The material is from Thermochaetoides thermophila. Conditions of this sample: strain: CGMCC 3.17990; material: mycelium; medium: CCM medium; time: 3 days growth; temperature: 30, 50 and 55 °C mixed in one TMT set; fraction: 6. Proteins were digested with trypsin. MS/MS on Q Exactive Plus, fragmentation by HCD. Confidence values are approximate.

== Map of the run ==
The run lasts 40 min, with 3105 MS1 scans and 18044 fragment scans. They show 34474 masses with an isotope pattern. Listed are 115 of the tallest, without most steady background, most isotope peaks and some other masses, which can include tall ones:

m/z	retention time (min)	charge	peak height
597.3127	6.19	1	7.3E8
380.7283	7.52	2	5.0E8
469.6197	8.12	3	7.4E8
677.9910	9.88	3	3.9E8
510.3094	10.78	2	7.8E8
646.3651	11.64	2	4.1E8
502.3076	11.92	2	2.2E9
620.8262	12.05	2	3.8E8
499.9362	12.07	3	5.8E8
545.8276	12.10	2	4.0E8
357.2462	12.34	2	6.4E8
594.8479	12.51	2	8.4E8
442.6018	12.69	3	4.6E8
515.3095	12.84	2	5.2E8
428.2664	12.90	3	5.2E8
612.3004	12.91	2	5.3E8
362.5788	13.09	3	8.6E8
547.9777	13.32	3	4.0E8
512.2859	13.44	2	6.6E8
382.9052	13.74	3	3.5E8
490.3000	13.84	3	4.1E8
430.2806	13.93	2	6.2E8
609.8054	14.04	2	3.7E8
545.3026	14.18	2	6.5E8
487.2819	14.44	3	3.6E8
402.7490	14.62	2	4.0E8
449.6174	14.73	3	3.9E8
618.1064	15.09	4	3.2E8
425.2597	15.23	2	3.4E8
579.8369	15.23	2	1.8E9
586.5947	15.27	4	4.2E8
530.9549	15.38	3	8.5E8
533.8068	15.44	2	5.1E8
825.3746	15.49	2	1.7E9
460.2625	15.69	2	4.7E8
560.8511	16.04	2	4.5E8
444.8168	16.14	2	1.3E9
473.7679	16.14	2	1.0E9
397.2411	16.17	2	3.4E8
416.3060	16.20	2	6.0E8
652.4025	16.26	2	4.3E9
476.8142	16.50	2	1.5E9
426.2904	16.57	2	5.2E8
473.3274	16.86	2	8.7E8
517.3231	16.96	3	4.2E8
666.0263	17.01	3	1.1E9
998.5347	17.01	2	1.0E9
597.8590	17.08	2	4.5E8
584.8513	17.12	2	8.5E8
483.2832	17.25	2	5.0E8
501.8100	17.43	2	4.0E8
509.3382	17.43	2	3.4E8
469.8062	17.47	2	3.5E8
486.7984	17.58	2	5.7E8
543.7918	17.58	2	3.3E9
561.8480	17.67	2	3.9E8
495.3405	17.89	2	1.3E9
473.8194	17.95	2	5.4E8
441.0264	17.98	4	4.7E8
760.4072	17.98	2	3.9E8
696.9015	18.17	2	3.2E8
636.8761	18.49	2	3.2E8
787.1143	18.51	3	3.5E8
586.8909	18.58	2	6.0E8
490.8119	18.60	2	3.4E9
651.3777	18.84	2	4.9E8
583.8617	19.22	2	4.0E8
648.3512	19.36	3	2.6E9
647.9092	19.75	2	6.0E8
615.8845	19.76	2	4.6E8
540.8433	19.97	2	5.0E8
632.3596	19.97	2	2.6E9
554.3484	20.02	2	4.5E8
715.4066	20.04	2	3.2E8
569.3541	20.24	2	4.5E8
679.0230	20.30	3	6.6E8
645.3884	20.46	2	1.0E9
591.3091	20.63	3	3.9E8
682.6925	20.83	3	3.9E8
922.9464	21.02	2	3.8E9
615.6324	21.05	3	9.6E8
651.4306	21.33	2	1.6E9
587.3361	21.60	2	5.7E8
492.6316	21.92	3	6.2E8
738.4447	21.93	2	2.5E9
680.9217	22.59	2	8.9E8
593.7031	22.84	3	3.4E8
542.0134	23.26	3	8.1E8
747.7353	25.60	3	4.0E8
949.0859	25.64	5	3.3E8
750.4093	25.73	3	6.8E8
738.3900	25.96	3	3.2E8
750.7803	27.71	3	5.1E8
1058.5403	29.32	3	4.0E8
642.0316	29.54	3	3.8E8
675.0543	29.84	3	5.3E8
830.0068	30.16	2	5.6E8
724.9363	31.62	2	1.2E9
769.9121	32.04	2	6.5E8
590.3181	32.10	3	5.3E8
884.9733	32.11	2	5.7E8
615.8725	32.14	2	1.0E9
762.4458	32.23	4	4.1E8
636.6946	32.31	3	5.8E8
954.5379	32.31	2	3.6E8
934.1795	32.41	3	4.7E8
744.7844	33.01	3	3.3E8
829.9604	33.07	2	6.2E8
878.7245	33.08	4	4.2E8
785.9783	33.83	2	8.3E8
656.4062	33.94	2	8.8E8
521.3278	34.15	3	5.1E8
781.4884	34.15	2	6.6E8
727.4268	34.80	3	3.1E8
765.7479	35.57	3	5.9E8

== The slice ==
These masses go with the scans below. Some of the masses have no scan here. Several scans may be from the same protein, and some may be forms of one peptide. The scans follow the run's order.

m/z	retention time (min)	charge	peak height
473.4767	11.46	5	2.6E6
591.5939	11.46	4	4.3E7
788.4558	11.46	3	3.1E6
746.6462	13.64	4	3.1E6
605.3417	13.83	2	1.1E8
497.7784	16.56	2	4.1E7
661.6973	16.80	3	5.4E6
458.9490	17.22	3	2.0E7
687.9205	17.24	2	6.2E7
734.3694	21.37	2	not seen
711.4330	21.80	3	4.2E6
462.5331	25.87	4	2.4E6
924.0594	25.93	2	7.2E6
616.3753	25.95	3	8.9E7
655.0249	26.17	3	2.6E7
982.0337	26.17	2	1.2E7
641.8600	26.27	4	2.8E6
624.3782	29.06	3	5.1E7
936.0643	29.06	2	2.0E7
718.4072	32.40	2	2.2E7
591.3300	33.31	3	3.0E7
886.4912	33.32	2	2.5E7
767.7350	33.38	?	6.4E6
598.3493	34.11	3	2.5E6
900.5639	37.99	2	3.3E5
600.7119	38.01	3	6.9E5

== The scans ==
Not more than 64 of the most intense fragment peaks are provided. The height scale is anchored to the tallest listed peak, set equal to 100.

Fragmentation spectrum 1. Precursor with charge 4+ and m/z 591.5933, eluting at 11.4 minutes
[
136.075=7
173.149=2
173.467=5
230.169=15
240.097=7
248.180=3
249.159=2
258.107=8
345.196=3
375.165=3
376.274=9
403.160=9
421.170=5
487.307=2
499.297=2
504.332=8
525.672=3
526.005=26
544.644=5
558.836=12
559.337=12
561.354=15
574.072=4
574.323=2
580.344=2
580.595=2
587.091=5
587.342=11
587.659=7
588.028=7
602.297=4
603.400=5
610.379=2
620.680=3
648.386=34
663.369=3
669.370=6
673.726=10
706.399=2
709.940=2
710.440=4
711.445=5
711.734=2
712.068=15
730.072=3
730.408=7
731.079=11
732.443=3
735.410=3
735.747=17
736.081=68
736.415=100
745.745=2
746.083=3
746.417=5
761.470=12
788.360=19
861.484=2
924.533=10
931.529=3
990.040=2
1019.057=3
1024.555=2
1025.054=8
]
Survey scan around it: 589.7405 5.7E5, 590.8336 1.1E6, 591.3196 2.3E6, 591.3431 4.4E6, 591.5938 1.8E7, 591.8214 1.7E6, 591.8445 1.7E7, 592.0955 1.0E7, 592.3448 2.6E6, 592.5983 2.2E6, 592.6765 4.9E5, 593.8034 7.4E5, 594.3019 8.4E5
Peak assignments: y(1) (376.274), y(2) (504.332), y(3) (603.400), y(4) (732.443), y(5) (861.484), y(7) 3+ (526.005), y(9) 3+ (588.028), y(12) 3+ (673.726), b(1) (345.196), b(4) (602.297), b(6) (788.360), b(9) 3+ (544.644), b(10) 3+ (587.659), b(11) 3+ (620.680), b(12) 3+ (663.369), y(2)-NH3 (487.307), precursor-H2O 4+ (587.091), precursor-NH3 4+ (587.342), internal GAE-H2O (240.097), internal GAE (258.107), cleaved tag (230.169)
Candidate: [+229.1629]-DGAEADK[+229.1629]K[+229.1629]EEVQK[+229.1629] [near certain, 99%]
From: thioredoxin-dependent peroxiredoxin (CTHT_0063520, G0SEF1, Chaetomium thermophilum)

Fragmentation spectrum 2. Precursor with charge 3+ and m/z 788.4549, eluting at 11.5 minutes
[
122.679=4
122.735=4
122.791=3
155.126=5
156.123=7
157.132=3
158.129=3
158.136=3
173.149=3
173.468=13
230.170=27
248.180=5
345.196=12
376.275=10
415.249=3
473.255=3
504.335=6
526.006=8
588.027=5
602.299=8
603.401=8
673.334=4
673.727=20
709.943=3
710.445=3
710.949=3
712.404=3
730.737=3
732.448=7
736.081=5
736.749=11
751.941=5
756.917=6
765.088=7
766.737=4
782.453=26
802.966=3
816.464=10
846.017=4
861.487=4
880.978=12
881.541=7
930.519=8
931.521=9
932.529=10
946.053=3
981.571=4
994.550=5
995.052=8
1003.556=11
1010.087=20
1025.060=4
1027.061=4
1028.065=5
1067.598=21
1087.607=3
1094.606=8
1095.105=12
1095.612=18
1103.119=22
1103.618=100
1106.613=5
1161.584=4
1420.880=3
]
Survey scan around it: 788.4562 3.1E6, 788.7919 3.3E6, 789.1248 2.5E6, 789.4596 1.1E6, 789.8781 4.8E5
The same neutral mass as scan 1, at another charge and at about the same time. The peaks in common include scan 1's b(1), b(4), y(1), y(2), y(3), y(4), y(5) and y(12) 3+.
Peak assignments: y(1) (376.275), y(2) (504.335), y(3) (603.401), y(4) (732.448), y(5) (861.487), y(8) 2+ (846.017), y(9) 2+ (881.541), y(10) 2+ (946.053), y(11) 2+ (981.571), y(12) 2+ (1010.087), y(12) 3+ (673.727), b(1) (345.196), b(3) (473.255), b(4) (602.299), b(5) (673.334), b(8) 2+ (751.941), b(9) 2+ (816.464), b(10) 2+ (880.978), b(11) 2+ (930.519), b(12) 2+ (994.550), precursor-H2O 3+ (782.453), cleaved tag (230.170), b(12) 2+ iso1 (995.052)
Candidate: [+229.1629]-DGAEADK[+229.1629]K[+229.1629]EEVQK[+229.1629] [near certain, 99%]
From: thioredoxin-dependent peroxiredoxin (CTHT_0063520, G0SEF1, Chaetomium thermophilum)

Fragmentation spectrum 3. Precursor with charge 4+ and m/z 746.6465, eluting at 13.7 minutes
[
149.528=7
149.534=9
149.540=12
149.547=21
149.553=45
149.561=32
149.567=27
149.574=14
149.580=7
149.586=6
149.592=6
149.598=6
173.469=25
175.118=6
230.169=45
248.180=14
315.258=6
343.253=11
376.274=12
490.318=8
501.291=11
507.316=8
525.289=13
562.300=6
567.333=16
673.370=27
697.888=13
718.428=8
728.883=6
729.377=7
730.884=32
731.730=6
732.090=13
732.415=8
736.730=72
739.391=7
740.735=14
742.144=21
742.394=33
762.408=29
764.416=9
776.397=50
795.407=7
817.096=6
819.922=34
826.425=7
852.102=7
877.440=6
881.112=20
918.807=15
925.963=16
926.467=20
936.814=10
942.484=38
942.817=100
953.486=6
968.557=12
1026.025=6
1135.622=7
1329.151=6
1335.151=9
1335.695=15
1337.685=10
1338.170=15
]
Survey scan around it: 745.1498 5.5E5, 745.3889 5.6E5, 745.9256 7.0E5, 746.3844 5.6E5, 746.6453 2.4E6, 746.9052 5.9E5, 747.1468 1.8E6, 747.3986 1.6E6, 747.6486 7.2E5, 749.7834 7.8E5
Peak assignments: y(1) (376.274), y(2) (507.316), y(4) (764.416), y(8) 2+ (697.888), y(9) 2+ (762.408), y(10) 2+ (819.922), y(11) 2+ (877.440), y(12) 2+ (925.963), y(13) 3+ (736.730), y(17) 3+ (852.102), y(18) 3+ (881.112), b(1) (343.253), b(6) (776.397), b(7) 2+ (567.333), b(9) 2+ (673.370), b(10) 2+ (730.884), b(11) 2+ (795.407), b(17) 3+ (826.425), a(1) (315.258), precursor-H2O 4+ (742.144), precursor-NH3 4+ (742.394), cleaved tag (230.169), y(12) 2+ iso1 (926.467)
Candidate: [+229.1629]-LSGSSDK[+229.1629]PDDEGSK[+229.1629]EQEMK[+229.1629] [near certain, 99%]
From: Myotubularin phosphatase domain-containing protein (CTHT_0026370, G0S6I8, Chaetomium thermophilum)

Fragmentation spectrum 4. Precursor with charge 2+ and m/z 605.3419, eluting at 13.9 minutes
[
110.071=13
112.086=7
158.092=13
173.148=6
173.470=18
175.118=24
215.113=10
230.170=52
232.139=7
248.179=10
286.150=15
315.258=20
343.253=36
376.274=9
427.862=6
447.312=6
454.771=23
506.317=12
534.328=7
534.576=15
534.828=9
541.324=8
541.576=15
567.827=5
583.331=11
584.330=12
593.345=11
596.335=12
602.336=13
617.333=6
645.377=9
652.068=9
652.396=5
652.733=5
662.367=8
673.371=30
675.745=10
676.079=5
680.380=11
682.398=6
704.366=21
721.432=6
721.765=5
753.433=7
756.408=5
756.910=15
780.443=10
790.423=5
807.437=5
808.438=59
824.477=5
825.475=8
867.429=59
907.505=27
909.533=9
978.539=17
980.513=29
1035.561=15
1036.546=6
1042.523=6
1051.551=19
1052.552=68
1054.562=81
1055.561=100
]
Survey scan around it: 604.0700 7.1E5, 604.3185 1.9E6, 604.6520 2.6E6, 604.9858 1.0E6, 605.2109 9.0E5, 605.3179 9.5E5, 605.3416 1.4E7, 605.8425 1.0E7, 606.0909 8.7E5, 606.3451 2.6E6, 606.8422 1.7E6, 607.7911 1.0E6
Peak assignments: y(1) (175.118), y(2) (232.139), y(6) (617.333), y(7) (704.366), y(8) (867.429), b(1) (343.253), b(2) (506.317), b(3) (593.345), b(4) (680.380), b(5) (808.438), b(6) (907.505), b(7) (978.539), b(8) (1035.561), y(1)-NH3 (158.092), y(2)-NH3 (215.113), y(3)-NH3 (286.150), b(4)-H2O (662.367), b(5)-H2O (790.423), a(1) (315.258), a(5) (780.443), precursor-H2O 2+ (596.335), imm R-NH3 (112.086), cleaved tag (230.170)
Candidate: [+229.1629]-LYSSQVAGR [near certain, 99%]
From: Short/branched chain specific acyl-CoA dehydrogenase, mitochondrial (CTHT_0037110, G0S7P9, Chaetomium thermophilum)

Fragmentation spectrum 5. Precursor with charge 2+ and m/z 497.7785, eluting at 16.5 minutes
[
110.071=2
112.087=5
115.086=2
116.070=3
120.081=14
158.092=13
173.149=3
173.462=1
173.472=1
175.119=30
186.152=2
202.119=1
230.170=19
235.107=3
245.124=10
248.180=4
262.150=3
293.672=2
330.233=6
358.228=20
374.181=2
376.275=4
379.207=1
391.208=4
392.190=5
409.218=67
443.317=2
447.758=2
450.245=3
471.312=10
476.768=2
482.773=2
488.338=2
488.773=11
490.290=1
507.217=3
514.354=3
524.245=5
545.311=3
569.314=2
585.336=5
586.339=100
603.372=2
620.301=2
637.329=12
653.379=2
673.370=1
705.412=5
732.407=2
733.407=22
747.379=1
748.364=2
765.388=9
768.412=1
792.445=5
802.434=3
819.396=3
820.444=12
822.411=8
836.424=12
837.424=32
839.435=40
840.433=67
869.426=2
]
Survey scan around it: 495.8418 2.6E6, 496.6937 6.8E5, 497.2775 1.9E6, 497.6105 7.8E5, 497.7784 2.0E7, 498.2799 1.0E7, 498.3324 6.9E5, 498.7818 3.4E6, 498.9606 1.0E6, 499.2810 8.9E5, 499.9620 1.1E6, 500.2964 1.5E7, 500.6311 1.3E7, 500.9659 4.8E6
Peak assignments: y(1) (175.119), y(2) (262.150), y(3) (409.218), y(4) (524.245), y(5) (637.329), b(2) (358.228), b(3) (471.312), b(4) (586.339), b(5) (733.407), b(6) (820.444), y(1)-NH3 (158.092), y(2)-NH3 (245.124), y(3)-H2O (391.208), y(3)-NH3 (392.190), y(4)-NH3 (507.217), y(5)-NH3 (620.301), b(6)-H2O (802.434), a(2) (330.233), a(3) (443.317), a(5) (705.412), a(6) (792.445), precursor-H2O 2+ (488.773), internal FS (235.107), imm R-NH3 (112.087), imm F (120.081), cleaved tag (230.170)
Candidate: [+229.1629]-GALDFSR [near certain, 99%]
From: Uncharacterized protein (CTHT_0025180, G0S5W6, Chaetomium thermophilum)

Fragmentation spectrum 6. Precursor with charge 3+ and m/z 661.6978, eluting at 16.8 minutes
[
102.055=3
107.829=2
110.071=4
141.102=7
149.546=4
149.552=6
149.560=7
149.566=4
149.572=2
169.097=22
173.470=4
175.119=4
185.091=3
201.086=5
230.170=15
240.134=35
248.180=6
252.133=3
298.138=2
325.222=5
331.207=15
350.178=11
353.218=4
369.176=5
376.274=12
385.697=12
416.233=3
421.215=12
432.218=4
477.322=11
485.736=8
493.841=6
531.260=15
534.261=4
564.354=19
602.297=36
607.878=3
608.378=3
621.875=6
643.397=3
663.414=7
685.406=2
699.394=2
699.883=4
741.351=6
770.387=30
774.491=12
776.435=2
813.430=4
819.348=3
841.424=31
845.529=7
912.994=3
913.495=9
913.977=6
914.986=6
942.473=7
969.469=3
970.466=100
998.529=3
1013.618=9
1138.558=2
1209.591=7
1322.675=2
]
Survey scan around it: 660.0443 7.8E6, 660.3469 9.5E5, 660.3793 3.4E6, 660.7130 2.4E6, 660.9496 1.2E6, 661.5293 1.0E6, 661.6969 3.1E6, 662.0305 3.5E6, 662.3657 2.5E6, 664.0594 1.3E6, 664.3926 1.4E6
Peak assignments: y(1) (376.274), y(2) (477.322), y(3) (564.354), y(4) 2+ (331.207), y(5) (774.491), y(6) (845.529), y(8) (1013.618), b(2) (416.233), b(3) (531.260), b(4) (602.297), b(6) (770.387), b(7) (841.424), b(8) (970.466), b(10) (1138.558), b(11) (1209.591), b(12) (1322.675), y(4)-H2O (643.397), a(7) (813.430), a(8) (942.473), internal AP-CO (141.102), internal AP (169.097), internal PS (185.091), internal AE (201.086), internal APA (240.134), internal AEP (298.138), internal PAAL (353.218), internal PAAE (369.176), imm E (102.055), cleaved tag (230.170)
Candidate: [+229.1629]-ADDAPAAEPAALPSTK[+229.1629] [near certain, 99%]
From: thioredoxin-dependent peroxiredoxin (CTHT_0063520, G0SEF1, Chaetomium thermophilum)

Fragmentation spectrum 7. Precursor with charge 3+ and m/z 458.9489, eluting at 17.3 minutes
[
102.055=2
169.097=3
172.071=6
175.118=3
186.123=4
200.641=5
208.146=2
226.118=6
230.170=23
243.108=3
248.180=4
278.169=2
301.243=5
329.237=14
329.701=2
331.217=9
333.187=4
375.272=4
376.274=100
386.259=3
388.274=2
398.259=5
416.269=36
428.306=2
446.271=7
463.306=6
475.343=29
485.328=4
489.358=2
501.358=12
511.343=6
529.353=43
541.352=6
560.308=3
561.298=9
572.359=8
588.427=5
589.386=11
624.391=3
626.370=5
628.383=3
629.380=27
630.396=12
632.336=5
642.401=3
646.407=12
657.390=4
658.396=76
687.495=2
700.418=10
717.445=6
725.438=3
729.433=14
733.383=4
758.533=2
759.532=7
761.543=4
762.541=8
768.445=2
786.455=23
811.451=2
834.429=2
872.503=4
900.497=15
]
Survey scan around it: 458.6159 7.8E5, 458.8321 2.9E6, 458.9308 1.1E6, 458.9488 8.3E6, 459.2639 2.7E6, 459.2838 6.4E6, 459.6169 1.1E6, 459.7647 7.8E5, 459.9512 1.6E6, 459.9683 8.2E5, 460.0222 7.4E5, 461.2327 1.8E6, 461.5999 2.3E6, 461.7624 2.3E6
Peak assignments: y(1) (376.274), y(2) (475.343), y(3) (589.386), y(4) (646.407), y(5) (717.445), b(1) (329.237), b(2) (416.269), b(3) (529.353), b(4) (658.396), b(5) (729.433), b(6) (786.455), b(7) (900.497), y(3)-NH3 (572.359), y(4)-NH3 (629.380), y(5)-NH3 (700.418), b(2)-H2O (398.259), b(3)-H2O (511.343), b(6)-H2O (768.445), a(1) (301.243), a(2) (388.274), a(3) (501.358), a(7) (872.503), internal GN (172.071), internal AGN (243.108), imm E (102.055), cleaved tag (230.170)
Candidate: [+229.1629]-VSIEAGNVK[+229.1629] [near certain, 99%]
From: Putative actin binding protein (CTHT_0010480, G0S0L9, Chaetomium thermophilum)

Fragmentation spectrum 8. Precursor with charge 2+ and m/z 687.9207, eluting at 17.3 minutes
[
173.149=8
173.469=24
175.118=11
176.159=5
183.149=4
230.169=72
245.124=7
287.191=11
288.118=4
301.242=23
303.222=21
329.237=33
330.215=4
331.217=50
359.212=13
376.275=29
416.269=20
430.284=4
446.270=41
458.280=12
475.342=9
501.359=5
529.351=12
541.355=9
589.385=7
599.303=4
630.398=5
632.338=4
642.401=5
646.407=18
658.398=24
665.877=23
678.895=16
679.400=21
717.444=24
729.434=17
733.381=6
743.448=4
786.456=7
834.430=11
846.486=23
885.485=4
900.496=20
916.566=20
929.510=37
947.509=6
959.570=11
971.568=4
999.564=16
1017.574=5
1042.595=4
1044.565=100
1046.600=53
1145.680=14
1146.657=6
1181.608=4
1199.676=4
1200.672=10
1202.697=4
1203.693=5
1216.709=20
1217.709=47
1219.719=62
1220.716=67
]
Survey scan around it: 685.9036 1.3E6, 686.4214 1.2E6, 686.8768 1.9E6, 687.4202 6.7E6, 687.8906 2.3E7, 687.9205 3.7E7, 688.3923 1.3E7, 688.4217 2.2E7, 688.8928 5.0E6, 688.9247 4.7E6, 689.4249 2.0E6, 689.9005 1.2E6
The same neutral mass as scan 7, at another charge and at about the same time. Recurring here: scan 7's b(5), b(6), b(7), y(1), y(2), y(3), y(4) and y(5).
Peak assignments: y(1) (376.275), y(2) (475.342), y(3) (589.385), y(4) (646.407), y(5) (717.444), y(6) (846.486), y(7) (959.570), y(8) (1046.600), b(1) (329.237), b(2) (416.269), b(3) (529.351), b(4) (658.398), b(5) (729.434), b(6) (786.456), b(7) (900.496), b(8) (999.564), a(1) (301.242), a(3) (501.359), a(4) (630.398), a(8) (971.568), precursor-NH3 2+ (679.400), cleaved tag (230.169)
Candidate: [+229.1629]-VSIEAGNVK[+229.1629] [near certain, 99%]
From: Putative actin binding protein (CTHT_0010480, G0S0L9, Chaetomium thermophilum)
Looks chimeric with: [+229.1629]-TPITTADLASR, 2+, precursor 687.89. Ions: y(1) (175.118), y(4) (446.270), b(3) (541.355), y(6) (632.338), b(4) (642.401), y(7) (733.381), b(5) (743.448), y(8) (834.430), b(7) (929.510), y(9) (947.509), b(8) (1042.595), y(10) (1044.565), b(10) (1200.672)

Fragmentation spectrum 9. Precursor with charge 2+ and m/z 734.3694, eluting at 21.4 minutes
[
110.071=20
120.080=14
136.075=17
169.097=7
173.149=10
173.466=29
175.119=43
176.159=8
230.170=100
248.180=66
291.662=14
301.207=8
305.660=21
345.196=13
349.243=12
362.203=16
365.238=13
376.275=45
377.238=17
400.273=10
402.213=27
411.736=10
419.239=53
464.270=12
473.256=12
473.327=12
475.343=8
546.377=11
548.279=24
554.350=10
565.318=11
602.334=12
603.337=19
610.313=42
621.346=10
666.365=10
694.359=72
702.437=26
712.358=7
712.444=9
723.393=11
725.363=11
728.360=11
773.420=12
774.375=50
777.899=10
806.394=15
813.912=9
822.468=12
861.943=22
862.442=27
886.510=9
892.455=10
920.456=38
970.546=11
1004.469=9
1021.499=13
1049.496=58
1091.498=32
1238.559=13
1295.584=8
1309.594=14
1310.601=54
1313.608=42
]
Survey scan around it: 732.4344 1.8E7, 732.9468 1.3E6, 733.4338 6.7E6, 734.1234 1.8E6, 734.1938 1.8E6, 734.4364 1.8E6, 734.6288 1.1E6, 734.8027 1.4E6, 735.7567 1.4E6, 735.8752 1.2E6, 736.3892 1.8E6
Peak assignments: y(1) (175.119), y(3) (419.239), y(4) (548.279), y(6) (774.375), y(8) (1004.469), y(9) (1091.498), b(1) (377.238), b(2) (464.270), b(3) (565.318), b(4) (694.359), b(6) (920.456), b(7) (1049.496), y(3)-NH3 (402.213), a(1) (349.243), a(4) (666.365), a(6) (892.455), a(7) (1021.499), precursor-H2O 2+ (725.363), imm F (120.080), cleaved tag (230.170)
Candidate: [+229.1629]-FSTEPEEPFR [near certain, 99%]
From: Putative specific transcriptional repressor protein (CTHT_0028340, G0S7J2, Chaetomium thermophilum)

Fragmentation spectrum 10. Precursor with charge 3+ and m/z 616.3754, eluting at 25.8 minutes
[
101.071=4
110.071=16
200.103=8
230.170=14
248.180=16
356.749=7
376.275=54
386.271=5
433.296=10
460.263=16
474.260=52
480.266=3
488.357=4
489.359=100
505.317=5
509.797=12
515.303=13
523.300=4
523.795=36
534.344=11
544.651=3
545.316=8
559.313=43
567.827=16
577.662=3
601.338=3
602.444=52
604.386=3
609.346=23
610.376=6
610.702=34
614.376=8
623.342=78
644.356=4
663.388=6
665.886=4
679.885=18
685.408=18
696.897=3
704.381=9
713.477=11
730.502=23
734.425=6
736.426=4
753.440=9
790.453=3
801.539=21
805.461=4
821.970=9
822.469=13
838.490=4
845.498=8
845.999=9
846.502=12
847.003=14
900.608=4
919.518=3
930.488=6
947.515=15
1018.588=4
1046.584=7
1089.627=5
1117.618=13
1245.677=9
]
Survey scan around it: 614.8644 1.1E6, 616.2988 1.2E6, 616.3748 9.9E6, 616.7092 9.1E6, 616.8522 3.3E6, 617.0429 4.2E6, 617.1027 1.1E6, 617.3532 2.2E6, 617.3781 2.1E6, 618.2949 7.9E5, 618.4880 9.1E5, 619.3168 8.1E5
Peak assignments: y(1) (376.275), y(2) (489.359), y(3) (602.444), y(4) (730.502), y(5) (801.539), y(6) (900.608), b(1) (386.271), b(6) (947.515), b(6) 2+ (474.260), b(7) (1046.584), b(7) 2+ (523.795), b(8) (1117.618), b(8) 2+ (559.313), b(9) (1245.677), b(9) 2+ (623.342), b(10) 2+ (679.885), b(11) 2+ (736.426), y(4)-NH3 (713.477), b(6)-NH3 (930.488), a(6) (919.518), a(7) (1018.588), a(8) (1089.627), precursor-H2O 3+ (610.376), precursor-NH3 3+ (610.702), internal AQ (200.103), imm Q (101.071), cleaved tag (230.170)
Candidate: [+229.1629]-RPFTSEVAQILK[+229.1629] [near certain, 99%]
From: Putative VAMP-associated protein (CTHT_0063680, G0SEG6, Chaetomium thermophilum)

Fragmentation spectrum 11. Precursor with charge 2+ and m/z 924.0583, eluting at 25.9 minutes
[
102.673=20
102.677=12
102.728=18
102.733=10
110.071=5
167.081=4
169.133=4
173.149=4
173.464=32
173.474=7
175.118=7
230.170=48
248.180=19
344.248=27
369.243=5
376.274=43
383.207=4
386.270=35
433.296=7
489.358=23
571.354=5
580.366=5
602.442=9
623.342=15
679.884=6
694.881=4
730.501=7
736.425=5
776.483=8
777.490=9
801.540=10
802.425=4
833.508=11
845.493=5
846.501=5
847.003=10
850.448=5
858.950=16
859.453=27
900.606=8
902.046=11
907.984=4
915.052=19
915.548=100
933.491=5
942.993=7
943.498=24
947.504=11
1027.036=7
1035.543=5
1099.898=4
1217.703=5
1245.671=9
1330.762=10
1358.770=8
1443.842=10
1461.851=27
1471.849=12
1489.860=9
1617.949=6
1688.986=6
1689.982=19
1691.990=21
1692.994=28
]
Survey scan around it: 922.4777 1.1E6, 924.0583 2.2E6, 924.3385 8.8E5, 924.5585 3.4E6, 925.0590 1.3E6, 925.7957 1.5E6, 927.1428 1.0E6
Same neutral mass as scan 10, in a different charge state and at about the same time. Recurring here: that scan's b(10) 2+, b(11) 2+, y(1), y(2), y(3), y(4), y(5) and y(6).
Peak assignments: y(1) (376.274), y(2) (489.358), y(3) (602.442), y(4) (730.501), y(5) (801.540), y(6) (900.606), y(11) (1461.851), b(1) (386.270), b(6) (947.504), b(9) (1245.671), b(9) 2+ (623.342), b(10) (1358.770), b(10) 2+ (679.884), b(11) (1471.849), b(11) 2+ (736.425), y(11)-H2O (1443.842), a(10) (1330.762), precursor-H2O 2+ (915.052), precursor-NH3 2+ (915.548), cleaved tag (230.170)
Candidate: [+229.1629]-RPFTSEVAQILK[+229.1629] [near certain, 99%]
From: Putative VAMP-associated protein (CTHT_0063680, G0SEG6, Chaetomium thermophilum)

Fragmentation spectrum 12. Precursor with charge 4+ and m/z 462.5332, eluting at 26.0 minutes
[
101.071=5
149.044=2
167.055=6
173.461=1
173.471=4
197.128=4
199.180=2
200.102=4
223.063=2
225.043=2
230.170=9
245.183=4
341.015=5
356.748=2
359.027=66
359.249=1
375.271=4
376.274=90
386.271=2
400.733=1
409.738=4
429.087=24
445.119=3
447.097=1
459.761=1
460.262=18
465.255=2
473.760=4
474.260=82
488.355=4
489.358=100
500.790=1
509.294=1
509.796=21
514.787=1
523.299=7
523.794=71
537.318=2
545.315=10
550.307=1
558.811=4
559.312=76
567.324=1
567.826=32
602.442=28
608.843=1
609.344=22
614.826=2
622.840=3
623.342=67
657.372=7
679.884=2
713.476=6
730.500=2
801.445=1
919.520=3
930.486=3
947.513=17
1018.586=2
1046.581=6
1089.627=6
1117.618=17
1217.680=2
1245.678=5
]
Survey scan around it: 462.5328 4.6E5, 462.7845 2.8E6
Same neutral mass as scan 10, in a different charge state and at about the same time. The peaks in common include scan 10's b(8) 2+, b(9), b(9) 2+, b(10) 2+, y(1), y(2), y(3) and y(4).
Peak assignments: y(1) (376.274), y(2) (489.358), y(2) 2+ (245.183), y(3) (602.442), y(4) (730.500), b(1) (386.271), b(5) 2+ (409.738), b(6) (947.513), b(6) 2+ (474.260), b(7) (1046.581), b(7) 2+ (523.794), b(8) (1117.618), b(8) 2+ (559.312), b(9) (1245.678), b(9) 2+ (623.342), b(10) 2+ (679.884), y(1)-NH3 (359.249), y(4)-NH3 (713.476), b(5)-NH3 (801.445), b(5)-H2O 2+ (400.733), b(6)-NH3 (930.486), b(6)-H2O 2+ (465.255), b(7)-H2O 2+ (514.787), b(8)-H2O 2+ (550.307), b(9)-NH3 2+ (614.826), a(6) (919.520), a(7) (1018.586), a(8) (1089.627), a(9) (1217.680), internal AQ (200.102), imm Q (101.071), cleaved tag (230.170)
Candidate: [+229.1629]-RPFTSEVAQILK[+229.1629] [near certain, 99%]
From: Putative VAMP-associated protein (CTHT_0063680, G0SEG6, Chaetomium thermophilum)

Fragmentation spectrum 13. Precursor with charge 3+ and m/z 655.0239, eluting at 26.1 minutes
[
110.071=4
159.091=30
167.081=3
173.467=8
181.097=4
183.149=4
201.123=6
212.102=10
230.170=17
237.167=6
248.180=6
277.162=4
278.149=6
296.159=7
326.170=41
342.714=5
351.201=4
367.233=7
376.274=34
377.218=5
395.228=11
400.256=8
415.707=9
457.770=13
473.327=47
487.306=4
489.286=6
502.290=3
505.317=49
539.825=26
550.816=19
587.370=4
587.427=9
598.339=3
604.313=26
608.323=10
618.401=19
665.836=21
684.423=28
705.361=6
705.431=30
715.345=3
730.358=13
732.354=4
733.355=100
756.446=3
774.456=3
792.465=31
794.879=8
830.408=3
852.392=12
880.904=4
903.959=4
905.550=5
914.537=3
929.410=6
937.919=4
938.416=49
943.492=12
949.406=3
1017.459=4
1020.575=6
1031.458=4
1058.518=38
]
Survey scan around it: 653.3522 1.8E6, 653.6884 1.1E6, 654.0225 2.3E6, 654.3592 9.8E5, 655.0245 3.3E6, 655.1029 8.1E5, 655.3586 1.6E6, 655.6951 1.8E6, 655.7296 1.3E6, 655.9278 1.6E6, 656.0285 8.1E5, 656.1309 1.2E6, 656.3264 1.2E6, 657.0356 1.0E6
Peak assignments: y(1) (376.274), y(2) (505.317), y(3) (618.401), y(4) (705.431), y(5) (792.465), y(6) (905.550), y(7) (1020.575), b(3) (489.286), b(4) (604.313), b(5) (733.355), b(6) (830.408), b(7) (943.492), b(8) (1058.518), y(2)-H2O (487.306), y(5)-H2O (774.456), b(5)-H2O (715.345), a(5) (705.361), internal LS (201.123), internal PLD (326.170), cleaved tag (230.170)
Candidate: [+229.1629]-STADEPLDLSSLEK[+229.1629] [near certain, 99%]
From: Small ribosomal subunit protein uS4m (CTHT_0032490, G0S573, Chaetomium thermophilum)

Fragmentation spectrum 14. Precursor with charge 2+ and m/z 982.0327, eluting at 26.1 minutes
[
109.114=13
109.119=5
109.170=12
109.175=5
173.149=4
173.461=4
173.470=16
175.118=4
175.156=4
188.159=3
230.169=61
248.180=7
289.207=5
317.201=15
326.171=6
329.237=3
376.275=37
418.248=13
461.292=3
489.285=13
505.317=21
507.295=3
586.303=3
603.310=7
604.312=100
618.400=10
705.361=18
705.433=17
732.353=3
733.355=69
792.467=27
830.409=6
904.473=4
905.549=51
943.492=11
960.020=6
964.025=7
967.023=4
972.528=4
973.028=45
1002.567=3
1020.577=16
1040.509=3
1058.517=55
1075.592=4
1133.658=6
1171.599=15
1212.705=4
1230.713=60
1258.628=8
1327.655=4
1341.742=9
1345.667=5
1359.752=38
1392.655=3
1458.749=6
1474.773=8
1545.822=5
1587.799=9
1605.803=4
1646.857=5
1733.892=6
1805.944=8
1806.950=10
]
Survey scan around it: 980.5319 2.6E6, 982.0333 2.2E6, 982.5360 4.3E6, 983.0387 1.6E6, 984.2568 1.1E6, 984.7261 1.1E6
Same neutral mass as scan 13, in a different charge state and at about the same time. Recurring here: that scan's b(8), y(1), y(2), y(3), y(4), y(5), y(6) and y(7).
Peak assignments: y(1) (376.275), y(2) (505.317), y(3) (618.400), y(4) (705.433), y(5) (792.467), y(6) (905.549), y(7) (1020.577), y(8) (1133.658), y(9) (1230.713), y(10) (1359.752), y(11) (1474.773), y(12) (1545.822), y(13) (1646.857), b(1) (317.201), b(2) (418.248), b(3) (489.285), b(4) (604.312), b(5) (733.355), b(6) (830.409), b(7) (943.492), b(8) (1058.517), b(9) (1171.599), b(10) (1258.628), b(11) (1345.667), b(12) (1458.749), b(13) (1587.799), y(7)-H2O (1002.567), y(9)-H2O (1212.705), y(10)-H2O (1341.742), b(4)-H2O (586.303), b(8)-H2O (1040.509), b(11)-H2O (1327.655), a(1) (289.207), a(3) (461.292), a(5) (705.361), precursor-H2O 2+ (973.028), internal PLD (326.171), cleaved tag (230.169)
Candidate: [+229.1629]-STADEPLDLSSLEK[+229.1629] [near certain, 99%]
From: Small ribosomal subunit protein uS4m (CTHT_0032490, G0S573, Chaetomium thermophilum)

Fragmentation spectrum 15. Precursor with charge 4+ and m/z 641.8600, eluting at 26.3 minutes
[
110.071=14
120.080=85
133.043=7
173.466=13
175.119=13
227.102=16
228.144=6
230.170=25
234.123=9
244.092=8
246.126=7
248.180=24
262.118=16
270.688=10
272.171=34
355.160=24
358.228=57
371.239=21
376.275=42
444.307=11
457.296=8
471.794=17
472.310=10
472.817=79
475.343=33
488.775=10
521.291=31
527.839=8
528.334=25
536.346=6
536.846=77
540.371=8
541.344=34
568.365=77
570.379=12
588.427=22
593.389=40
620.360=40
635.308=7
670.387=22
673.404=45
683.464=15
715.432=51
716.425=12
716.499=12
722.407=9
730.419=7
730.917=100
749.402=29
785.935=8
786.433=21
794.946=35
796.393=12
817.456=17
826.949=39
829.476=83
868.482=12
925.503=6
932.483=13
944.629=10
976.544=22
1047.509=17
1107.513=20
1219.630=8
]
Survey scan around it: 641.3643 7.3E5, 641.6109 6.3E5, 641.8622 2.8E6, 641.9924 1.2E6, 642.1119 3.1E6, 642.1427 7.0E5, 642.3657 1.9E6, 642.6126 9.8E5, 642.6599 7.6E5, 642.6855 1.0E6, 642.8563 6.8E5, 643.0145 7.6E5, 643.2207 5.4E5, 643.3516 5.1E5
Peak assignments: y(1) (376.275), y(4) 2+ (444.307), y(5) (944.629), y(5) 2+ (472.817), y(6) 2+ (536.846), y(7) 2+ (593.389), y(8) 2+ (673.404), y(9) 2+ (730.917), y(10) 2+ (794.946), y(11) 2+ (868.482), y(12) 2+ (925.503), b(1) (358.228), b(3) (568.365), b(4) (715.432), b(5) (829.476), b(6) (976.544), b(8) (1219.630), y(6)-NH3 2+ (528.334), y(9)-NH3 2+ (722.407), y(10)-H2O 2+ (785.935), y(10)-NH3 2+ (786.433), a(3) (540.371), internal FN-CO (234.123), internal QD (244.092), internal FN (262.118), internal GGK[+229.1629] (472.310), imm F (120.080), imm C(cam) (133.043), cleaved tag (230.170)
Candidate: [+229.1629]-QPLFNFQDC[+57.0215]LQGGK[+229.1629]PK[+229.1629] [near certain, 99%]
From: Ubiquitin-like modifier-activating enzyme ATG7 (CTHT_0052280, G0SDM2, Chaetomium thermophilum)

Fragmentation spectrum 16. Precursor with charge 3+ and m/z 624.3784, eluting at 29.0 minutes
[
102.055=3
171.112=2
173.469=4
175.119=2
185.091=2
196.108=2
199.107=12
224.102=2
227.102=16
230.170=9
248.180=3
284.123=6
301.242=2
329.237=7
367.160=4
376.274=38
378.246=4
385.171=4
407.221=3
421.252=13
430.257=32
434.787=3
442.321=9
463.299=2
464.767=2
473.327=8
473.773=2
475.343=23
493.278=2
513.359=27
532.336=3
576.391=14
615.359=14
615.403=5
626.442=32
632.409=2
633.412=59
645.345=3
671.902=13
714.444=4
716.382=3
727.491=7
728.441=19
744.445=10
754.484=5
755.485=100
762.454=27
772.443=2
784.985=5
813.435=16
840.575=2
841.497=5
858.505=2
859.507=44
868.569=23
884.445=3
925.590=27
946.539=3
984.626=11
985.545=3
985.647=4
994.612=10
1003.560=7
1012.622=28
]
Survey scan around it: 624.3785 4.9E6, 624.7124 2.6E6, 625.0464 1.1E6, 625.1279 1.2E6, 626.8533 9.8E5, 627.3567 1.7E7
Peak assignments: y(1) (376.274), y(2) (475.343), y(3) (576.391), y(4) (633.412), y(5) (762.454), y(6) (859.507), y(6) 2+ (430.257), y(7) (946.539), y(7) 2+ (473.773), y(8) (1003.560), b(1) (329.237), b(2) (442.321), b(3) (513.359), b(4) (626.442), b(5) (755.485), b(6) (868.569), b(7) (925.590), b(8) (1012.622), y(4)-H2O (615.403), y(5)-H2O (744.445), y(6)-H2O (841.497), y(6)-H2O 2+ (421.252), y(7)-H2O 2+ (464.767), y(8)-H2O (985.545), y(8)-H2O 2+ (493.278), b(8)-H2O (994.612), a(1) (301.242), a(5) (727.491), a(6) (840.575), a(8) (984.626), internal LG (171.112), internal SP (185.091), internal PE-CO (199.107), internal PE (227.102), internal PEG (284.123), internal PEGT (385.171), imm E (102.055), cleaved tag (230.170)
Candidate: [+229.1629]-VLALELGSPEGTVK[+229.1629] [near certain, 99%]
From: thioredoxin-dependent peroxiredoxin (CTHT_0063520, G0SEF1, Chaetomium thermophilum)

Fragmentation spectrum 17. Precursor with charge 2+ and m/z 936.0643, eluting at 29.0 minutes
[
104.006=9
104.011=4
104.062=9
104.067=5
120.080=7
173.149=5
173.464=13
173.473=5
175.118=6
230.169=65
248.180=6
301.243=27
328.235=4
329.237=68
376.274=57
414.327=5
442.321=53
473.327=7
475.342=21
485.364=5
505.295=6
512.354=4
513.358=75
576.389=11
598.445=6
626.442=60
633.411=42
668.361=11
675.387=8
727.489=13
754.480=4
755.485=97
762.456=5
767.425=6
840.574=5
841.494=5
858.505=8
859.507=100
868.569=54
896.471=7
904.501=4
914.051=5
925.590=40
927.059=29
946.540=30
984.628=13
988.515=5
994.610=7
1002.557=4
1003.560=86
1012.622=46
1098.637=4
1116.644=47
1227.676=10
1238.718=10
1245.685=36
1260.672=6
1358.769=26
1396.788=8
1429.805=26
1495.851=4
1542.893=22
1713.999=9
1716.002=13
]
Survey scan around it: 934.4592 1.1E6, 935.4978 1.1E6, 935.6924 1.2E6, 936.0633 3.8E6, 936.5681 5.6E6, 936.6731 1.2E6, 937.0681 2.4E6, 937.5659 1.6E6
Same neutral mass as scan 16, at another charge and at about the same time. Shared peaks include that scan's y(1), y(2), y(3), y(4), y(5), y(6), y(7) and y(8).
Peak assignments: y(1) (376.274), y(2) (475.342), y(3) (576.389), y(4) (633.411), y(5) (762.456), y(6) (859.507), y(7) (946.540), y(8) (1003.560), y(9) (1116.644), y(10) (1245.685), y(11) (1358.769), y(12) (1429.805), y(13) (1542.893), b(1) (329.237), b(2) (442.321), b(3) (513.358), b(4) (626.442), b(5) (755.485), b(6) (868.569), b(7) (925.590), b(8) (1012.622), b(10) (1238.718), b(12) (1396.788), b(13) (1495.851), y(6)-H2O (841.494), y(9)-H2O (1098.637), y(10)-H2O (1227.676), b(8)-H2O (994.610), a(1) (301.243), a(2) (414.327), a(3) (485.364), a(4) (598.445), a(5) (727.489), a(6) (840.574), a(8) (984.628), precursor-H2O 2+ (927.059), cleaved tag (230.169)
Candidate: [+229.1629]-VLALELGSPEGTVK[+229.1629] [near certain, 99%]
From: thioredoxin-dependent peroxiredoxin (CTHT_0063520, G0SEF1, Chaetomium thermophilum)

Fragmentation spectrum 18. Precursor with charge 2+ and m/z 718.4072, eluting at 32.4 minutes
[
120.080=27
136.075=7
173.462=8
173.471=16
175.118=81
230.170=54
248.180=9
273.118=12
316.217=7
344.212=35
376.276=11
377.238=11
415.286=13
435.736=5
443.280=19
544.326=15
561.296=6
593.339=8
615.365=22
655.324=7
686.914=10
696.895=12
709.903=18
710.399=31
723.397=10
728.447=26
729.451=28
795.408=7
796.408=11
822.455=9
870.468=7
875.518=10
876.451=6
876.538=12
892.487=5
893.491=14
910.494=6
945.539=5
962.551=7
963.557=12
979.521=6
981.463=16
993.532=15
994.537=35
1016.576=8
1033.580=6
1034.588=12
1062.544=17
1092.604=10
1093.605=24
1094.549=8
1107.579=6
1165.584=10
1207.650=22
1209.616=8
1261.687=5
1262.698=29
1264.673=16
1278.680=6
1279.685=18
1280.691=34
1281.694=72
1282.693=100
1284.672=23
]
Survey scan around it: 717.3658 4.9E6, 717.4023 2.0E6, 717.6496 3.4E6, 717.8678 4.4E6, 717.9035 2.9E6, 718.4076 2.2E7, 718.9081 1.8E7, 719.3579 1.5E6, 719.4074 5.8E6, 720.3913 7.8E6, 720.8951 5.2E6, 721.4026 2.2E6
Peak assignments: y(1) (175.118), y(5) (561.296), y(8) (892.487), y(9) (993.532), y(10) (1092.604), b(1) (344.212), b(2) (443.280), b(3) (544.326), b(4) (615.365), b(5) (728.447), b(6) (875.518), b(7) (962.551), b(8) (1033.580), b(10) (1261.687), y(2)-NH3 (273.118), a(1) (316.217), a(2) (415.286), imm F (120.080), cleaved tag (230.170)
Candidate: [+229.1629]-NVTALFSALDR [near certain, 99%]
From: GST C-terminal domain-containing protein (CTHT_0030670, G0S446, Chaetomium thermophilum)

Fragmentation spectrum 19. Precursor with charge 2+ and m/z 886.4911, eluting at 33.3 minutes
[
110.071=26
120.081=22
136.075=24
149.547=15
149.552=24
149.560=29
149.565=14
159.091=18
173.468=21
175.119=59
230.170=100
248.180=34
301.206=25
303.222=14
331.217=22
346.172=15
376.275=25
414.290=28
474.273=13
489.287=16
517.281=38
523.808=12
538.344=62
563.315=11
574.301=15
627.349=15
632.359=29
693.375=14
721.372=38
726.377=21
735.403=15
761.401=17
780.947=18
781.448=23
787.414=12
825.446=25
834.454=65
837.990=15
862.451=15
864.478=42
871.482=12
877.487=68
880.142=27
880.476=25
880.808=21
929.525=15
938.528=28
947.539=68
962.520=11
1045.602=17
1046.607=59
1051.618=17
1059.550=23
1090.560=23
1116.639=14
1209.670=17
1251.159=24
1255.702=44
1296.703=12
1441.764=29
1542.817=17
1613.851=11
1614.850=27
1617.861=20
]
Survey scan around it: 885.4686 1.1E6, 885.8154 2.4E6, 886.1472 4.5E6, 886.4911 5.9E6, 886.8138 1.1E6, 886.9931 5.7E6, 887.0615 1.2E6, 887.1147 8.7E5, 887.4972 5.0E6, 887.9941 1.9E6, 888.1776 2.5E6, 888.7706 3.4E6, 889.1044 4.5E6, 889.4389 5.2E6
Peak assignments: y(1) (175.119), y(5) (563.315), y(6) (726.377), y(7) (825.446), y(8) (938.528), y(9) (1051.618), y(11) (1255.702), y(13) (1441.764), b(1) (331.217), b(3) (517.281), b(4) (574.301), b(5) (721.372), b(6) (834.454), b(7) (947.539), b(8) (1046.607), b(9) (1209.670), b(10) (1296.703), y(3)-NH3 (346.172), b(7)-H2O (929.525), a(1) (303.222), a(3) (489.287), a(5) (693.375), precursor-H2O 2+ (877.487), imm F (120.081), imm Y (136.075), cleaved tag (230.170)
Candidate: [+229.1629]-TGEGFLLVYSITSR [near certain, 99%]
From: Ras-like protein (CTHT_0039070, G0S3W0, Chaetomium thermophilum)

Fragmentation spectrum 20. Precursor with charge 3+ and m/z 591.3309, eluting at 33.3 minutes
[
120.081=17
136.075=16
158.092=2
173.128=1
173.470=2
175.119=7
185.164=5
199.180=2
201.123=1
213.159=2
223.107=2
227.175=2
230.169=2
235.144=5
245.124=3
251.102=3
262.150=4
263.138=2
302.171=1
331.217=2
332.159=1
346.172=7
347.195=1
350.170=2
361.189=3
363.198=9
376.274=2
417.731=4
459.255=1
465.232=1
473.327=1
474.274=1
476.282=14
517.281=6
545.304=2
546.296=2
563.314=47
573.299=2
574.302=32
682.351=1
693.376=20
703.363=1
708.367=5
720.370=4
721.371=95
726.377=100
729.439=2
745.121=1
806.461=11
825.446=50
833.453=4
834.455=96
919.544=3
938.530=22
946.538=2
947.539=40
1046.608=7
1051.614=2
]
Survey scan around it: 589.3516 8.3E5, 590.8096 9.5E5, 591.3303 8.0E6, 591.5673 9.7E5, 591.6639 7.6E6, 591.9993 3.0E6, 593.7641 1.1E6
Same neutral mass as scan 19, in a different charge state and at about the same time. The peaks in common include scan 19's b(7), b(8), y(1), y(5), y(6), y(7), y(8) and y(9).
Peak assignments: y(1) (175.119), y(2) (262.150), y(3) (363.198), y(4) (476.282), y(5) (563.314), y(6) (726.377), y(7) (825.446), y(8) (938.530), y(9) (1051.614), b(1) (331.217), b(3) (517.281), b(4) (574.302), b(5) (721.371), b(6) (834.455), b(7) (947.539), b(8) (1046.608), y(1)-NH3 (158.092), y(2)-NH3 (245.124), y(3)-NH3 (346.172), y(4)-NH3 (459.255), y(5)-H2O (545.304), y(6)-H2O (708.367), b(5)-H2O (703.363), a(5) (693.376), a(6) (806.461), a(7) (919.544), internal SI-CO (173.128), internal LV-CO (185.164), internal LL-CO (199.180), internal SI (201.123), internal LV (213.159), internal YS-CO (223.107), internal LL (227.175), internal VY-CO (235.144), internal YS (251.102), internal VY (263.138), internal SIT (302.171), internal VYS-H2O (332.159), internal VYS (350.170), internal YSIT (465.232), imm F (120.081), imm Y (136.075), cleaved tag (230.169)
Candidate: [+229.1629]-TGEGFLLVYSITSR [near certain, 99%]
From: Ras-like protein (CTHT_0039070, G0S3W0, Chaetomium thermophilum)

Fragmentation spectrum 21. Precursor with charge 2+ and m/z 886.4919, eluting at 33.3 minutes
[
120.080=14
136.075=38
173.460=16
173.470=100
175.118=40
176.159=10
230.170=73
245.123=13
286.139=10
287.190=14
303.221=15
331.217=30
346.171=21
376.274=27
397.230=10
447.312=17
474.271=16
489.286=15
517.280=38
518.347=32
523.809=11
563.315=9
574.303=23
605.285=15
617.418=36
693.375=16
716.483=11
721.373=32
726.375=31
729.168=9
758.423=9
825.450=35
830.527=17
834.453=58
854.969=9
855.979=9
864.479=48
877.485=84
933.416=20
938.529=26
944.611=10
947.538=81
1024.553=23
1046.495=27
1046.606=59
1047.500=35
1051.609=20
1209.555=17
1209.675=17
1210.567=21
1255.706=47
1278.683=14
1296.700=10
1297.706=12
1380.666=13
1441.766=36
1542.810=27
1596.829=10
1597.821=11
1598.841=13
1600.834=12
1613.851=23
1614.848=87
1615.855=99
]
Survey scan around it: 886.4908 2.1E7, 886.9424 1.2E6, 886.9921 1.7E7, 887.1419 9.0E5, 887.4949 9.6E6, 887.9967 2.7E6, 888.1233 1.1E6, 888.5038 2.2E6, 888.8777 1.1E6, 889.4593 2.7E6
The same precursor as scan 19 and at about the same time. The peaks in common include scan 19's y(1), y(5), y(6), y(7), y(8), y(9), y(11) and y(13).
Peak assignments: y(1) (175.118), y(5) (563.315), y(6) (726.375), y(7) (825.450), y(8) (938.529), y(9) (1051.609), y(11) (1255.706), y(13) (1441.766), b(1) (331.217), b(3) (517.280), b(4) (574.303), b(5) (721.373), b(6) (834.453), b(7) (947.538), b(8) (1046.606), b(9) (1209.675), b(10) (1296.700), y(2)-NH3 (245.123), y(3)-NH3 (346.171), b(10)-H2O (1278.683), a(1) (303.221), a(3) (489.286), a(5) (693.375), precursor-H2O 2+ (877.485), imm F (120.080), imm Y (136.075), cleaved tag (230.170), b(10) iso1 (1297.706)
Candidate: [+229.1629]-TGEGFLLVYSITSR [near certain, 99%]
From: Ras-like protein (CTHT_0039070, G0S3W0, Chaetomium thermophilum)

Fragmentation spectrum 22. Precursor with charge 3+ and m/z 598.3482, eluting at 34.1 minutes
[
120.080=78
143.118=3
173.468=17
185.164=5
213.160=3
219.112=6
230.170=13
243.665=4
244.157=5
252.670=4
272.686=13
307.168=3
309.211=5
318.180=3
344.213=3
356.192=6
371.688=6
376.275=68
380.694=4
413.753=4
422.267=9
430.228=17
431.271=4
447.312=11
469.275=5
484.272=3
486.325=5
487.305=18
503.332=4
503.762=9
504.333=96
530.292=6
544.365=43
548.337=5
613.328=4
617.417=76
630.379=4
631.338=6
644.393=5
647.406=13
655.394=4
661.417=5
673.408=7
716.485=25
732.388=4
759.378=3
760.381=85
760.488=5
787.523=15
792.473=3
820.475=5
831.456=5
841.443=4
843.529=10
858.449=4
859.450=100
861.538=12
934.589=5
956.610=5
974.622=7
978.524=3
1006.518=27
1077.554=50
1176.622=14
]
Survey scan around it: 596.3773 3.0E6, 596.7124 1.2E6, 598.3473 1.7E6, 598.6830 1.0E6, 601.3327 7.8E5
Peak assignments: y(1) (376.275), y(2) (504.333), y(2) 2+ (252.670), y(3) (617.417), y(3) 2+ (309.211), y(4) (716.485), y(5) (787.523), y(6) (934.589), b(1) (344.213), b(2) (530.292), b(3) (631.338), b(4) (760.381), b(5) (859.450), b(6) (1006.518), b(7) (1077.554), b(8) (1176.622), y(2)-H2O (486.325), y(2)-NH3 (487.305), y(2)-NH3 2+ (244.157), b(3)-H2O (613.328), b(5)-H2O (841.443), a(4) (732.388), a(5) (831.456), a(6) (978.524), internal VI-CO (185.164), internal VI (213.160), internal FA (219.112), internal VFA (318.180), imm F (120.080), cleaved tag (230.170)
Candidate: [+229.1629]-NWTEVFAVIQK[+229.1629] [near certain, 99%]
From: Putative ARF guanyl-nucleotide exchange factor (CTHT_0049050, G0SB64, Chaetomium thermophilum)

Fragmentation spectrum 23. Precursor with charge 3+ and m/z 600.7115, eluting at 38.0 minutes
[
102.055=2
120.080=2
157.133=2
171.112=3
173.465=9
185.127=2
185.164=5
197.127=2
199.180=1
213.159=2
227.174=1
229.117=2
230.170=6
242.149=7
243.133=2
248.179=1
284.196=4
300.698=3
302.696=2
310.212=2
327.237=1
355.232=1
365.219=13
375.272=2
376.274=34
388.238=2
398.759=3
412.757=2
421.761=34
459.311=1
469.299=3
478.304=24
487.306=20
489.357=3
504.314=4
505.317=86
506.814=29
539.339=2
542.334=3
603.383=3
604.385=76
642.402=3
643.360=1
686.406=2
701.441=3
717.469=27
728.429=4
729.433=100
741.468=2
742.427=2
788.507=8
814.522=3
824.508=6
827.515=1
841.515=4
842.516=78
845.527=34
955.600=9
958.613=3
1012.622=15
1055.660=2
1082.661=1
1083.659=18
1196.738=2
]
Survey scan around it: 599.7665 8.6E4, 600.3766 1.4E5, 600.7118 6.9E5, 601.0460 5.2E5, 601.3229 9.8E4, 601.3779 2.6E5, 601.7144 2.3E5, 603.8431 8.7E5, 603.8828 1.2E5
Peak assignments: y(1) (376.274), y(2) (505.317), y(3) (604.385), y(3) 2+ (302.696), y(4) (717.469), y(5) (788.507), y(6) (845.527), y(7) (958.613), b(2) (388.238), b(3) (487.306), b(5) (729.433), b(6) (842.516), b(7) (955.600), b(8) (1012.622), b(9) (1083.659), b(10) (1196.738), y(6)-H2O (827.515), b(3)-H2O (469.299), b(6)-H2O (824.508), a(3) (459.311), a(5) (701.441), a(6) (814.522), a(9) (1055.660), internal AL-CO (157.133), internal AV (171.112), internal AL (185.127), internal VL-CO (185.164), internal LL-CO (199.180), internal VL (213.159), internal LL (227.174), internal VE (229.117), internal LGA (242.149), internal LE (243.133), internal AVL (284.196), internal LLGA (355.232), imm E (102.055), cleaved tag (230.170)
Candidate: [+229.1629]-SAVLELLGALVEK[+229.1629] [near certain, 99%]
From: Siroheme synthase (CTHT_0064790, G0SG25, Chaetomium thermophilum)

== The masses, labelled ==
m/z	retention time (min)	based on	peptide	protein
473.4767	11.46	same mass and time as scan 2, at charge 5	[+229.1629]-DGAEADK[+229.1629]K[+229.1629]EEVQK[+229.1629]	thioredoxin-dependent peroxiredoxin (G0SEF1)
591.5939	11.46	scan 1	[+229.1629]-DGAEADK[+229.1629]K[+229.1629]EEVQK[+229.1629]	thioredoxin-dependent peroxiredoxin (G0SEF1)
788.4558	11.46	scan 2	[+229.1629]-DGAEADK[+229.1629]K[+229.1629]EEVQK[+229.1629]	thioredoxin-dependent peroxiredoxin (G0SEF1)
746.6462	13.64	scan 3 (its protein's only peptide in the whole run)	[+229.1629]-LSGSSDK[+229.1629]PDDEGSK[+229.1629]EQEMK[+229.1629]	Myotubularin phosphatase domain-containing protein (G0S6I8) (rests on one peptide)
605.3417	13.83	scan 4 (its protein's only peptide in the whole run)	[+229.1629]-LYSSQVAGR	Short/branched chain specific acyl-CoA dehydrogenase, mitochondrial (G0S7P9) (rests on one peptide)
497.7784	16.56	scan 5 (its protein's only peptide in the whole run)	[+229.1629]-GALDFSR	Uncharacterized protein (G0S5W6) (rests on one peptide)
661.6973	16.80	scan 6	[+229.1629]-ADDAPAAEPAALPSTK[+229.1629]	thioredoxin-dependent peroxiredoxin (G0SEF1)
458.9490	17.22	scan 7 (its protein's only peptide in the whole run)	[+229.1629]-VSIEAGNVK[+229.1629]	Putative actin binding protein (G0S0L9) (rests on one peptide)
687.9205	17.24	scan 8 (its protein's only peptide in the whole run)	[+229.1629]-VSIEAGNVK[+229.1629]	Putative actin binding protein (G0S0L9) (rests on one peptide)
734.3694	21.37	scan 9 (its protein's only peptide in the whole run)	[+229.1629]-FSTEPEEPFR	Putative specific transcriptional repressor protein (G0S7J2) (rests on one peptide)
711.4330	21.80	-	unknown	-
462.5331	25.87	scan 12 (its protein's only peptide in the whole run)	[+229.1629]-RPFTSEVAQILK[+229.1629]	Putative VAMP-associated protein (G0SEG6) (rests on one peptide)
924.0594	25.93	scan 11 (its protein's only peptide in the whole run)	[+229.1629]-RPFTSEVAQILK[+229.1629]	Putative VAMP-associated protein (G0SEG6) (rests on one peptide)
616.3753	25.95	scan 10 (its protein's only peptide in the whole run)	[+229.1629]-RPFTSEVAQILK[+229.1629]	Putative VAMP-associated protein (G0SEG6) (rests on one peptide)
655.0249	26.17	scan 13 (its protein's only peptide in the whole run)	[+229.1629]-STADEPLDLSSLEK[+229.1629]	Small ribosomal subunit protein uS4m (G0S573) (rests on one peptide)
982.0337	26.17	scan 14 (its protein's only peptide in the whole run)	[+229.1629]-STADEPLDLSSLEK[+229.1629]	Small ribosomal subunit protein uS4m (G0S573) (rests on one peptide)
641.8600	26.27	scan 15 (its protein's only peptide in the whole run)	[+229.1629]-QPLFNFQDC[+57.0215]LQGGK[+229.1629]PK[+229.1629]	Ubiquitin-like modifier-activating enzyme ATG7 (G0SDM2) (rests on one peptide)
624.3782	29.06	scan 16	[+229.1629]-VLALELGSPEGTVK[+229.1629]	thioredoxin-dependent peroxiredoxin (G0SEF1)
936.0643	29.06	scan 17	[+229.1629]-VLALELGSPEGTVK[+229.1629]	thioredoxin-dependent peroxiredoxin (G0SEF1)
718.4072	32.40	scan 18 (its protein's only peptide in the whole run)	[+229.1629]-NVTALFSALDR	GST C-terminal domain-containing protein (G0S446) (rests on one peptide)
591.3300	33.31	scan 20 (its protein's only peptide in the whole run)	[+229.1629]-TGEGFLLVYSITSR	Ras-like protein (G0S3W0) (rests on one peptide)
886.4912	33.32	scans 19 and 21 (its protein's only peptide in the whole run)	[+229.1629]-TGEGFLLVYSITSR	Ras-like protein (G0S3W0) (rests on one peptide)
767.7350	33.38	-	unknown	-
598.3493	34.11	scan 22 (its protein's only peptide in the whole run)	[+229.1629]-NWTEVFAVIQK[+229.1629]	Putative ARF guanyl-nucleotide exchange factor (G0SB64) (rests on one peptide)
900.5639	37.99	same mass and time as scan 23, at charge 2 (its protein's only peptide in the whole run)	[+229.1629]-SAVLELLGALVEK[+229.1629]	Siroheme synthase (G0SG25) (rests on one peptide)
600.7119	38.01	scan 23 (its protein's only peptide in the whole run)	[+229.1629]-SAVLELLGALVEK[+229.1629]	Siroheme synthase (G0SG25) (rests on one peptide)

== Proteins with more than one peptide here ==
- Scans 1, 2, 6, 16 and 17: 3 peptides of thioredoxin-dependent peroxiredoxin (CTHT_0063520, G0SEF1, Chaetomium thermophilum). These scans cover residues 11-26, 36-48 and 195-208 of its 287 residues.